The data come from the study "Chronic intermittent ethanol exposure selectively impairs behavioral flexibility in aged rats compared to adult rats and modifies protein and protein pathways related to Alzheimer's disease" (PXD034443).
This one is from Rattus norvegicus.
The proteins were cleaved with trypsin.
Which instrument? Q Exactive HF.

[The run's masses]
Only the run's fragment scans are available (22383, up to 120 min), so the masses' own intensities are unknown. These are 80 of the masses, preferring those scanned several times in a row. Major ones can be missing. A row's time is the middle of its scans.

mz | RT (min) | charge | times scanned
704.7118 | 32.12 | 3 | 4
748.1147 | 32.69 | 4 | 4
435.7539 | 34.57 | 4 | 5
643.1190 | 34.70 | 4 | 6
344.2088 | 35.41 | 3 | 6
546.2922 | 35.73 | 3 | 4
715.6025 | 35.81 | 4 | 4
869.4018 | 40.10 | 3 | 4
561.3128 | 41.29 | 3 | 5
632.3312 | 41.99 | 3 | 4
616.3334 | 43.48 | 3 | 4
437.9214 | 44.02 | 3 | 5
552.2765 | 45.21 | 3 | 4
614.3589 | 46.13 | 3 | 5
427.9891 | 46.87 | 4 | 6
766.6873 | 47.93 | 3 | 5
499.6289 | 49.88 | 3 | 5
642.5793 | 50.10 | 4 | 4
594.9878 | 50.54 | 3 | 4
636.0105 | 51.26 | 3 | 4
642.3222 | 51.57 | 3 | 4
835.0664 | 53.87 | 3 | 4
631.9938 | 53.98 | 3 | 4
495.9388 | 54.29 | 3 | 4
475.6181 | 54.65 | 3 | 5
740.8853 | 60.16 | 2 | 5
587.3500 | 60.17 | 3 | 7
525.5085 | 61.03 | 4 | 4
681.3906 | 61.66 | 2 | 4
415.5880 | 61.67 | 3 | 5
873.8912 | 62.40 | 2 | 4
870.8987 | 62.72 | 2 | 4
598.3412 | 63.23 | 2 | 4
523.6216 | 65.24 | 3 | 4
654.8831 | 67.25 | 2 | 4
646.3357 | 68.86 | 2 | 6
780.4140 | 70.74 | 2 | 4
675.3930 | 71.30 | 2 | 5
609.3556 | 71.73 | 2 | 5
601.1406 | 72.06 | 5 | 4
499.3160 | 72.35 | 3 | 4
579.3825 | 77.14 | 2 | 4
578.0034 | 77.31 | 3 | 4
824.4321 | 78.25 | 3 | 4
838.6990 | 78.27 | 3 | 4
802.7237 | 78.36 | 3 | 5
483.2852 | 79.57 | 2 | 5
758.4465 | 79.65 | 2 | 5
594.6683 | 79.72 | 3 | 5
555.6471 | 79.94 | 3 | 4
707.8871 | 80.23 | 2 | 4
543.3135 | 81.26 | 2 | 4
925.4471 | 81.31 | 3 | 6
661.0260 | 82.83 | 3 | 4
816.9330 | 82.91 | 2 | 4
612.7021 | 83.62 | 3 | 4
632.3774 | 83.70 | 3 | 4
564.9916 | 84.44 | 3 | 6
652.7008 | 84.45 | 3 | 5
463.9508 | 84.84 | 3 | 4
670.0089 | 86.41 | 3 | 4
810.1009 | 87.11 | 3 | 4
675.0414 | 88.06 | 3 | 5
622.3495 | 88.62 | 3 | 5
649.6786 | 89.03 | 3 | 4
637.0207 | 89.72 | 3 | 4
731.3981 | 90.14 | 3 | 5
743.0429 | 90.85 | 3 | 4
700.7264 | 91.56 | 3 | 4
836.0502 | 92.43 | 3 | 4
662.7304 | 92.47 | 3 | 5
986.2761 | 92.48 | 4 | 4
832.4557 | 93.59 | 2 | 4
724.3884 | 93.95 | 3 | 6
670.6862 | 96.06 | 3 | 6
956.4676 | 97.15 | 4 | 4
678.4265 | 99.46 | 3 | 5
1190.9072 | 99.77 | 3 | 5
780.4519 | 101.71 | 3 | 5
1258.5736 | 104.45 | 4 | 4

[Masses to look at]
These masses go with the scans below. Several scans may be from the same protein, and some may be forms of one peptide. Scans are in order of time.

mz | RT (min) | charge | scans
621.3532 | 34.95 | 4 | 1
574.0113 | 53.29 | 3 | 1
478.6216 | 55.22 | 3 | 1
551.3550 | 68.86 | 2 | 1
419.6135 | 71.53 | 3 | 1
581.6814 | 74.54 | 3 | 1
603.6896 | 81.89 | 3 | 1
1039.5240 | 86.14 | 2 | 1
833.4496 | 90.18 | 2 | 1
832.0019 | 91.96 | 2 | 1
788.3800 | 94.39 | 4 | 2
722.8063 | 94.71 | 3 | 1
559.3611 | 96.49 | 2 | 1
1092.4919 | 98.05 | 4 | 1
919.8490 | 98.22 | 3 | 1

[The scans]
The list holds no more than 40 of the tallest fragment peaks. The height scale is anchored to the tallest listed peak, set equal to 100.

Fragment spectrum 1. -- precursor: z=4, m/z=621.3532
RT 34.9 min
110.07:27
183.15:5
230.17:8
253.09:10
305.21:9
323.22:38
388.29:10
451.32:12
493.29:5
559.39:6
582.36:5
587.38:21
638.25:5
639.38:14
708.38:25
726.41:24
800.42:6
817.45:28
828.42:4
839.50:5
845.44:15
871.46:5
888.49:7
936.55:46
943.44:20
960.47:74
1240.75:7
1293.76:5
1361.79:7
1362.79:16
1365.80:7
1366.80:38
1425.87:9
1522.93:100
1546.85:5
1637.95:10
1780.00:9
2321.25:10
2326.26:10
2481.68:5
Candidates, best first:
1. [+304.2071]-TSTNHDPGK[+304.2071]PLSGMK[+304.2071] [near certain]
From: Ubiquinone biosynthesis O-methyltransferase, mitochondrial (Coq3, Q63159)
Marked peaks:
- immonium H, 110.07
- int. HD, 253.09
- cleaved tag, 305.21
- y1, 451.32
- b2, 493.29
- y2, 582.36
- int. PGK[+304.2071], 587.38
- y3, 639.38
- b4, 708.38
- y4, 726.41
- a5, 817.45
- b5-NH3, 828.42
- y5, 839.50
- b5, 845.44
- y6, 936.55
- b6-NH3, 943.44
- b6, 960.47
- y8, 1425.87
- y9, 1522.93
- b9, 1546.85
- y10, 1637.95

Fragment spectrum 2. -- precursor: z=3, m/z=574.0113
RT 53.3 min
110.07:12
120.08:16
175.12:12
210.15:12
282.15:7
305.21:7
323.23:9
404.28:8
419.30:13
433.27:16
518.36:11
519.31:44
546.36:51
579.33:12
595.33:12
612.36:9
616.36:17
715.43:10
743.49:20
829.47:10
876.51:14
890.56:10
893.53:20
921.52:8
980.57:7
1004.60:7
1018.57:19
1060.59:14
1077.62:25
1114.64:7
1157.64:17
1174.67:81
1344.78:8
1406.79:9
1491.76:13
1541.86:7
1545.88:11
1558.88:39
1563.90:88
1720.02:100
Candidates, best first:
1. [+304.2071]-AGLPPSPALPRPSR [near certain]
From: Synaptopodin (Synpo, Q9Z327)
Marked peaks:
- y1, 175.12
- int. PPS, 282.15
- cleaved tag, 305.21
- b2, 433.27
- a3, 518.36
- b3, 546.36
- y11-NH3++, 579.33
- y5-NH3, 595.33
- y5, 612.36
- y8-NH3, 876.51
- y8, 893.53
- y9, 980.57
- y10-NH3, 1060.59
- y10, 1077.62
- y11-NH3, 1157.64
- y11, 1174.67
- y13, 1344.78
- parent, 1720.02

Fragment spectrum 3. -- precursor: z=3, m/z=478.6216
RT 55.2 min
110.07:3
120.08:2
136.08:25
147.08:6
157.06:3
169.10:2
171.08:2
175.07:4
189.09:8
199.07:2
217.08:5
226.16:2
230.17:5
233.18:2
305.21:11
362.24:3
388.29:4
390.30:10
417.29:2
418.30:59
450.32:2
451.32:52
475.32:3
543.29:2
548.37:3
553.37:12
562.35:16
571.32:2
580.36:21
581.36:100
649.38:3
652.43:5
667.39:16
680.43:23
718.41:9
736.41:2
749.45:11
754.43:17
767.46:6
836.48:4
Candidates, best first:
1. [+304.2071]-LYVSSEK[+304.2071] [near certain]
From: GTPase activating protein and VPS9 domains 1 (Gapvd1, A0A8I5Y674)
Marked peaks:
- immonium Y, 136.08
- int. SS-CO, 147.08
- int. SS-H2O, 157.06
- int. SS, 175.07
- int. SE-CO, 189.09
- int. SE-H2O, 199.07
- int. SE, 217.08
- y1++, 226.16
- cleaved tag, 305.21
- a1, 390.30
- b1, 418.30
- y1, 451.32
- a2, 553.37
- y2-H2O, 562.35
- y2, 580.36
- b2, 581.36
- y3-H2O, 649.38
- a3, 652.43
- y3, 667.39
- b3, 680.43
- y4-H2O, 736.41
- b4-H2O, 749.45
- y4, 754.43
- b4, 767.46
- b5-H2O, 836.48

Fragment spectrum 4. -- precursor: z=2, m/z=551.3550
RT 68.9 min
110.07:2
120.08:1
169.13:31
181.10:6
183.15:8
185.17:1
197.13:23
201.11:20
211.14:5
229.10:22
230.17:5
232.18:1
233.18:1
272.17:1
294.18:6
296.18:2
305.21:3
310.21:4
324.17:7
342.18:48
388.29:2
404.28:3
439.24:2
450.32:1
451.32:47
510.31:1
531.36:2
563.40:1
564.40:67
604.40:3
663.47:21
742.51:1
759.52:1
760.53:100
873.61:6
Candidates, best first:
1. MPIPVIK[+304.2071] [near certain]
From: Fumarate hydratase, mitochondrial (Fh, P14408)
Marked peaks:
- int. PV-CO, 169.13
- int. PI-CO, 183.15
- int. PV, 197.13
- a2, 201.11
- int. PI, 211.14
- b2, 229.10
- cleaved tag, 305.21
- int. IPV, 310.21
- b3-H2O, 324.17
- b3, 342.18
- b4, 439.24
- y1, 451.32
- y2, 564.40
- y3, 663.47
- y4-H2O, 742.51
- y4, 760.53
- y5, 873.61

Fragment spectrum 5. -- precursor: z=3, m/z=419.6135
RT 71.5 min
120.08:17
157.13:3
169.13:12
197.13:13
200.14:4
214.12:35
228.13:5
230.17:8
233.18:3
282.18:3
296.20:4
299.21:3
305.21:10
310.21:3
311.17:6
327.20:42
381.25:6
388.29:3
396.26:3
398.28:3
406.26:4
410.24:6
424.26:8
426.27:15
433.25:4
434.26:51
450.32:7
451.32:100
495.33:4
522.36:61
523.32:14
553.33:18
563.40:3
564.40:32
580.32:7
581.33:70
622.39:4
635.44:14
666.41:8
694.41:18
Candidates, best first:
1. VNIVPVIAK[+304.2071] [near certain]
From: Septin-2 (Septin2, Q91Y81) (or a close relative)
Marked peaks:
- int. VP-CO, 169.13
- int. VP, 197.13
- int. NI-CO, 200.14
- b2, 214.12
- int. NI, 228.13
- int. VPV, 296.20
- a3, 299.21
- cleaved tag, 305.21
- int. IVP, 310.21
- b3, 327.20
- int. PVIA, 381.25
- a4, 398.28
- int. NIVP, 424.26
- b4, 426.27
- y1, 451.32
- a5, 495.33
- y2, 522.36
- b5, 523.32
- b6, 622.39
- y3, 635.44

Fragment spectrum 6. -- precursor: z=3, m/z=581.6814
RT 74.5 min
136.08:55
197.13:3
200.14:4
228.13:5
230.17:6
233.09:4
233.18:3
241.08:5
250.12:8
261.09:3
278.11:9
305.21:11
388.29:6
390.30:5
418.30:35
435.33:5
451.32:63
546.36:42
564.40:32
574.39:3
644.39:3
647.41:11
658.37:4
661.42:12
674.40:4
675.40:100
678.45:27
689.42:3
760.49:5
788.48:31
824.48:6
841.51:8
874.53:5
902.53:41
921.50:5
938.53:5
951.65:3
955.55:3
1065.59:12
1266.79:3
Candidates, best first:
1. [+304.2071]-LQELNYNLK[+304.2071] [near certain]
From: Signal transducer and activator of transcription 1 (Stat1, A0A0G2JX93)
Marked peaks:
- immonium Y, 136.08
- int. LN-CO, 200.14
- int. LN, 228.13
- int. NY-CO, 250.12
- int. NY, 278.11
- cleaved tag, 305.21
- a1, 390.30
- b1, 418.30
- y1, 451.32
- b2, 546.36
- y2, 564.40
- a3, 647.41
- b3-NH3, 658.37
- y3-NH3, 661.42
- b3, 675.40
- y3, 678.45
- a4, 760.49
- b4, 788.48
- y4-NH3, 824.48
- y4, 841.51
- a5, 874.53
- b5, 902.53
- y5-NH3, 938.53
- y5, 955.55
- b6, 1065.59

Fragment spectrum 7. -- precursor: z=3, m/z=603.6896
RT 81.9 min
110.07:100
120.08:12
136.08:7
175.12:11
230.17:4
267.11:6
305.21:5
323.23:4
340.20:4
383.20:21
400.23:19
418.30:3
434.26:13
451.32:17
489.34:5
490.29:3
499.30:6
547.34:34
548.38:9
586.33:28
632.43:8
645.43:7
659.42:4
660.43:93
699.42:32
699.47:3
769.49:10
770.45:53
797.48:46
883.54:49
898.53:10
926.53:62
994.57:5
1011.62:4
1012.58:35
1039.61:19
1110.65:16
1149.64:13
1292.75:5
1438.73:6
Candidates, best first:
1. [+304.2071]-ELLHELALSVPGAR [near certain]
From: V-set and transmembrane domain-containing protein 2B (Vstm2b, D4A3Q0)
Marked peaks:
- immonium H, 110.07
- y1, 175.12
- int. HE, 267.11
- cleaved tag, 305.21
- y4-NH3, 383.20
- y4, 400.23
- b1, 434.26
- y5, 499.30
- b2, 547.34
- y6, 586.33
- a3, 632.43
- b3, 660.43
- y7, 699.42
- a4, 769.49
- y8, 770.45
- b4, 797.48
- y9, 883.54
- a5, 898.53
- b5, 926.53
- y10-H2O, 994.57
- a6, 1011.62
- y10, 1012.58
- b6, 1039.61
- b7, 1110.65
- y11, 1149.64
- b9-H2O, 1292.75

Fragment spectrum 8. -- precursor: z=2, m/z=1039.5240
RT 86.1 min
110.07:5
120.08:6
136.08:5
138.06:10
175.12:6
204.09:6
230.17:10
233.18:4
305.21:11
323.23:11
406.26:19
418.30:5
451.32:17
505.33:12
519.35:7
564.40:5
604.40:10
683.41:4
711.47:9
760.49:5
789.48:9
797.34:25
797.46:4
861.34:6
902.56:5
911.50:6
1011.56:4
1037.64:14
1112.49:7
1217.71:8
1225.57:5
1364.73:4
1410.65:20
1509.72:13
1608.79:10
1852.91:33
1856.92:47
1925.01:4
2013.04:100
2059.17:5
Candidates, best first:
1. [+304.2071]-TVVGQITVDM[+15.9949]MYGGMR [long shot]
2. [+304.2071]-TVVGQITVDMM[+15.9949]YGGMR [long shot]
3. [+304.2071]-TVVGQITVDMMYGGM[+15.9949]R [long shot]
Localization is not certain.
From: Citrate synthase, mitochondrial (Cs, Q8VHF5)
Marked peaks (top candidate):
- immonium Y, 136.08
- y1, 175.12
- cleaved tag, 305.21
- b1, 406.26
- b2, 505.33
- b3, 604.40
- b5, 789.48
- y7-CH4SO, 797.34
- y7, 861.34
- b6, 902.56
- y10-CH4SO, 1112.49
- b9, 1217.71
- y11-CH4SO, 1225.57
- y13-CH4SO, 1410.65
- y14-CH4SO, 1509.72
- y15-CH4SO, 1608.79

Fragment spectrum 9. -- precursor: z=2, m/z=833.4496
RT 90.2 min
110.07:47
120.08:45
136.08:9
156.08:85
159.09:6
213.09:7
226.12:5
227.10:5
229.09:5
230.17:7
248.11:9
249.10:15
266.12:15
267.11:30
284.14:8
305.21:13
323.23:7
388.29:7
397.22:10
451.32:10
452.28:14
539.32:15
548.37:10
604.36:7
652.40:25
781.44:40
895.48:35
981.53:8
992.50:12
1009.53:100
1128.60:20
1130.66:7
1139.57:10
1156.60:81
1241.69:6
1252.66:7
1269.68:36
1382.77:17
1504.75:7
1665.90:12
Candidates, best first:
1. [+304.2071]-FSLENNFLLQH [near certain]
From: Signal transducer and activator of transcription 1 (Stat1, A0A0G2JX93)
Marked peaks:
- immonium H, 110.07
- immonium F, 120.08
- y1, 156.08
- int. NN, 229.09
- y2-H2O, 266.12
- y2-NH3, 267.11
- y2, 284.14
- cleaved tag, 305.21
- y3, 397.22
- b1, 452.28
- b2, 539.32
- b3, 652.40
- b4, 781.44
- b5, 895.48
- a6, 981.53
- b6-NH3, 992.50
- b6, 1009.53
- a7, 1128.60
- b7-NH3, 1139.57
- b7, 1156.60
- a8, 1241.69
- b8-NH3, 1252.66
- b8, 1269.68
- b9, 1382.77
- parent, 1665.90

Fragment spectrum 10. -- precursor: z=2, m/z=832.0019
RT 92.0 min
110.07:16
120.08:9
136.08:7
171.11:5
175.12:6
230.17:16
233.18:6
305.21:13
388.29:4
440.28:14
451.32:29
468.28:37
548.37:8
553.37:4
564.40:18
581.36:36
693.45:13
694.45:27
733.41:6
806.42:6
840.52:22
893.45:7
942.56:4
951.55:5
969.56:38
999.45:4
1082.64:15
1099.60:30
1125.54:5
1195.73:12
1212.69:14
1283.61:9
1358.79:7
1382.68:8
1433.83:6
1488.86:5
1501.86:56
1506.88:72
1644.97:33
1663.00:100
Candidates, best first:
1. [+304.2071]-YLIEFELK[+304.2071] [near certain]
From: GTPase activating protein and VPS9 domains 1 (Gapvd1, A0A8I5Y674)
Marked peaks:
- immonium F, 120.08
- immonium Y, 136.08
- cleaved tag, 305.21
- a1, 440.28
- y1, 451.32
- b1, 468.28
- a2, 553.37
- y2, 564.40
- b2, 581.36
- y3, 693.45
- b3, 694.45
- y4, 840.52
- y5-H2O, 951.55
- y5, 969.56
- y6, 1082.64
- b6, 1099.60
- y7, 1195.73
- b7, 1212.69
- parent, 1663.00

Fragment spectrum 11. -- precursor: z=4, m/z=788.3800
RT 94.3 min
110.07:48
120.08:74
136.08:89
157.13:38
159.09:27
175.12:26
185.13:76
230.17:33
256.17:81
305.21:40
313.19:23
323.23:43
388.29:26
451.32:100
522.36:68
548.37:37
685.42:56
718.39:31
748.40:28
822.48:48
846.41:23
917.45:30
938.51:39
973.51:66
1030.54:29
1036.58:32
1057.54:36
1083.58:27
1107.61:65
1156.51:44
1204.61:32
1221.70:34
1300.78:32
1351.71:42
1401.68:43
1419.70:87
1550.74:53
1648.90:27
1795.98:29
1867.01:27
Candidates, best first:
1. [+304.2071]-LDWSHNFTNMLGYTEPQFTELM[+15.9949]R [toss-up]
From: a variant or close relative of Citrate synthase, mitochondrial (Cs, Q8VHF5), if the peptide is right
Marked peaks:
- immonium H, 110.07
- immonium F, 120.08
- immonium Y, 136.08
- immonium W, 159.09
- y1, 175.12
- cleaved tag, 305.21
- y6-CH4SO, 748.40
- y8-CH4SO, 973.51
- b6, 1057.54
- b7, 1204.61
- b9-H2O, 1401.68
- b9, 1419.70
- b10, 1550.74

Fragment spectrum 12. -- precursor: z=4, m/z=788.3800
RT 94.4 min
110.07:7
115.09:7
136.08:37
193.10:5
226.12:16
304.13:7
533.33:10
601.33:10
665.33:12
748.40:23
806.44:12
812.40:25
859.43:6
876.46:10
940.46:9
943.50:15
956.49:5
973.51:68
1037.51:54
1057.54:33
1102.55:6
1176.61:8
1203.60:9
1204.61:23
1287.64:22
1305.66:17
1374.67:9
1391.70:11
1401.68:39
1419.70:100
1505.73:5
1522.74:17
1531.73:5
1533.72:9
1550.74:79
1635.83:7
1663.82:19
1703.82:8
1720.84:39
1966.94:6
Candidates, best first:
1. [+304.2071]-LDWSHNFTNMLGYTEPQFTELM[+15.9949]R [near certain]
From: a variant or close relative of Citrate synthase, mitochondrial (Cs, Q8VHF5)
Marked peaks:
- immonium H, 110.07
- immonium Y, 136.08
- int. PQ, 226.12
- b2, 533.33
- y5-CH4SO, 601.33
- y5, 665.33
- y6-CH4SO, 748.40
- b4, 806.44
- y6, 812.40
- y7-CH4SO, 876.46
- y7, 940.46
- b5, 943.50
- y8-CH4SO, 973.51
- y8, 1037.51
- b6, 1057.54
- y9-CH4SO, 1102.55
- a7, 1176.61
- y10-CH4SO, 1203.60
- b7, 1204.61
- b8-H2O, 1287.64
- b8, 1305.66
- a9, 1391.70
- b9-H2O, 1401.68
- b9, 1419.70
- a10, 1522.74
- b10-NH3, 1533.72
- b10, 1550.74
- a11, 1635.83
- b11, 1663.82
- b12-NH3, 1703.82
- b12, 1720.84
- b14-H2O, 1966.94

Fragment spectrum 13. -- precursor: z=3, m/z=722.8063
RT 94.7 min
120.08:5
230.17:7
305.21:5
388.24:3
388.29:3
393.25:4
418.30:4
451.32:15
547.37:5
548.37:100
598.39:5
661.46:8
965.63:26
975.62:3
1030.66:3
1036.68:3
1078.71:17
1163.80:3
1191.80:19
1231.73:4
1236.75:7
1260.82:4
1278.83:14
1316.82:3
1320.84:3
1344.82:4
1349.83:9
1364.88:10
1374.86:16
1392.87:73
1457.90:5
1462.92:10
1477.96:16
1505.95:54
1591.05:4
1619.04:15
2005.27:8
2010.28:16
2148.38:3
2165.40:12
Candidates, best first:
1. [+304.2071]-LK[+304.2071]DILSNLIPK[+304.2071] [near certain]
From: Citrate synthase, mitochondrial (Cs, Q8VHF5)
Marked peaks:
- cleaved tag, 305.21
- b1, 418.30
- y1, 451.32
- y2, 548.37
- y3, 661.46
- b3, 965.63
- y6, 975.62
- b4, 1078.71
- a5, 1163.80
- b5, 1191.80
- b6-H2O, 1260.82
- b6, 1278.83
- y9, 1316.82
- a7, 1364.88
- b7-H2O, 1374.86
- b7, 1392.87
- a8, 1477.96
- b8, 1505.95
- a9, 1591.05
- b9, 1619.04

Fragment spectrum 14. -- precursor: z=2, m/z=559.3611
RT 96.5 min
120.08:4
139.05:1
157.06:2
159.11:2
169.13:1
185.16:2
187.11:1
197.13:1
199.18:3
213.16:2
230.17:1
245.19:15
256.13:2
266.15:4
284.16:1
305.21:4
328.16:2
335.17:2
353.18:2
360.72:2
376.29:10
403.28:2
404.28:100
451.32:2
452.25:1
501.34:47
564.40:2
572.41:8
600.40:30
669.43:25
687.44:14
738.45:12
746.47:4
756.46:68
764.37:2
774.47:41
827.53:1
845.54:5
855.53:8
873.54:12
Candidates, best first:
1. [+304.2071]-VPVSSVLI [near certain]
From: Protein spinster homolog 1 (Spns1, Q2YDU8)
Marked peaks:
- int. VS-CO, 159.11
- int. PV-CO, 169.13
- int. VL-CO, 185.16
- int. VS, 187.11
- int. PV, 197.13
- int. VL, 213.16
- y2, 245.19
- int. PVS-H2O, 266.15
- int. PVS, 284.16
- cleaved tag, 305.21
- a1, 376.29
- b1, 404.28
- b2, 501.34
- a3, 572.41
- b3, 600.40
- b4-H2O, 669.43
- b4, 687.44
- a5, 746.47
- b5-H2O, 756.46
- b5, 774.47
- a6, 845.54
- b6-H2O, 855.53
- b6, 873.54

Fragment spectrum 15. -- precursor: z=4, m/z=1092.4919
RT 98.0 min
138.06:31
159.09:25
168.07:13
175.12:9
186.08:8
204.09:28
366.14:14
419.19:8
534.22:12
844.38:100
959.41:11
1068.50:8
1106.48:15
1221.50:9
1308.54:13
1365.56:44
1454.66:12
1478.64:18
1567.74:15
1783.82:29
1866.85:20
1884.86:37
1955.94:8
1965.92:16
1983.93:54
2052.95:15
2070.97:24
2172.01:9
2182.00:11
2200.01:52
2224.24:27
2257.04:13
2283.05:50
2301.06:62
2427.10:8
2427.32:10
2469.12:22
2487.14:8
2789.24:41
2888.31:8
Candidates, best first:
1. [+304.2071]-DMMGLTDDRDISETVSETWSTDVLGSDFDPNVDEDR [near certain]
From: GTPase activating protein and VPS9 domains 1 (Gapvd1, A0A8I5Y674)
Marked peaks:
- immonium W, 159.09
- y1, 175.12
- y3, 419.19
- y4, 534.22
- y7, 844.38
- y8, 959.41
- b7, 1068.50
- y9, 1106.48
- y10, 1221.50
- y11, 1308.54
- y12, 1365.56
- b10, 1454.66
- y13, 1478.64
- b11, 1567.74
- b13, 1783.82
- b14-H2O, 1866.85
- b14, 1884.86
- a15, 1955.94
- b15-H2O, 1965.92
- b15, 1983.93
- b16-H2O, 2052.95
- b16, 2070.97
- a17, 2172.01
- b17-H2O, 2182.00
- b17, 2200.01
- b18-H2O, 2283.05
- b18, 2301.06
- b19-H2O, 2469.12
- b19, 2487.14

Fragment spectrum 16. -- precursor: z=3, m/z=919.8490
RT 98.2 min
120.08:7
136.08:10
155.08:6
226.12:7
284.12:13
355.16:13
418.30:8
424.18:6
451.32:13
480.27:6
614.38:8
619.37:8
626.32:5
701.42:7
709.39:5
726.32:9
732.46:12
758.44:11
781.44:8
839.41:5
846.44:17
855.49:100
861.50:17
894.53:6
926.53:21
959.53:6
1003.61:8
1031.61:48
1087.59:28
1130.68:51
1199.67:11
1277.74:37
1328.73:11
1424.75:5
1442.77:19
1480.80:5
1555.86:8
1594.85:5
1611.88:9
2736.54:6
Candidates, best first:
1. [+304.2071]-ISNLEGLVFPGEASLAPGSYK[+304.2071] [near certain]
From: Unk zinc finger (Unk, D3ZV40)
Marked peaks:
- immonium F, 120.08
- immonium Y, 136.08
- int. PG, 155.08
- int. APG, 226.12
- int. PGE, 284.12
- int. PGEA, 355.16
- b1, 418.30
- y1, 451.32
- y2, 614.38
- b3, 619.37
- y3, 701.42
- b4, 732.46
- y4, 758.44
- y5, 855.49
- b5, 861.50
- y6, 926.53
- a7, 1003.61
- b7, 1031.61
- b8, 1130.68
- b9, 1277.74
- y12, 1480.80

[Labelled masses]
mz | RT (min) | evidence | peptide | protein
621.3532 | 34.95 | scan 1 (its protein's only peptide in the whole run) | [+304.2071]-TSTNHDPGK[+304.2071]PLSGMK[+304.2071] | Coq3 (rests on one peptide)
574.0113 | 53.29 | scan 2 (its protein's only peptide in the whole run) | [+304.2071]-AGLPPSPALPRPSR | Synpo (rests on one peptide)
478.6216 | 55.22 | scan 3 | [+304.2071]-LYVSSEK[+304.2071] | Gapvd1
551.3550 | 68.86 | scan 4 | MPIPVIK[+304.2071] | Fh
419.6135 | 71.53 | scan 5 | VNIVPVIAK[+304.2071] | Septin2 (or a close relative)
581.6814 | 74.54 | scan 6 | [+304.2071]-LQELNYNLK[+304.2071] | Stat1
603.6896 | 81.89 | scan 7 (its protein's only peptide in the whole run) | [+304.2071]-ELLHELALSVPGAR | Vstm2b (rests on one peptide)
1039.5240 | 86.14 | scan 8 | [+304.2071]-TVVGQITVDM[+15.9949]MYGGMR (site uncertain) | Cs
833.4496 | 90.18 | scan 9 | [+304.2071]-FSLENNFLLQH | Stat1
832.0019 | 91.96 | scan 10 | [+304.2071]-YLIEFELK[+304.2071] | Gapvd1
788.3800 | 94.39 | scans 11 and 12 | [+304.2071]-LDWSHNFTNMLGYTEPQFTELM[+15.9949]R | a variant or close relative of Cs
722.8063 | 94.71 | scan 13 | [+304.2071]-LK[+304.2071]DILSNLIPK[+304.2071] | Cs
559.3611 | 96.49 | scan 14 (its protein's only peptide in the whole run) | [+304.2071]-VPVSSVLI | Spns1 (rests on one peptide)
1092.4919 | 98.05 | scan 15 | [+304.2071]-DMMGLTDDRDISETVSETWSTDVLGSDFDPNVDEDR | Gapvd1
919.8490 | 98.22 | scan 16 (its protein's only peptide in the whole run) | [+304.2071]-ISNLEGLVFPGEASLAPGSYK[+304.2071] | Unk (rests on one peptide)

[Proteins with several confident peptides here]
- Scans 3, 10 and 15: 3 peptides of GTPase activating protein and VPS9 domains 1 (Gapvd1, A0A8I5Y674). These scans cover residues 18-24, 155-162 and 664-699 of its 1457 residues.
- Scans 6 and 9: 2 peptides of Signal transducer and activator of transcription 1 (Stat1, A0A0G2JX93). These scans cover residues 515-525 and 764-772 of its 1205 residues.
- Scans 8, 12 and 13: 3 peptides of Citrate synthase, mitochondrial (Cs, Q8VHF5) or of its close relatives. Scan 11 may belong here too.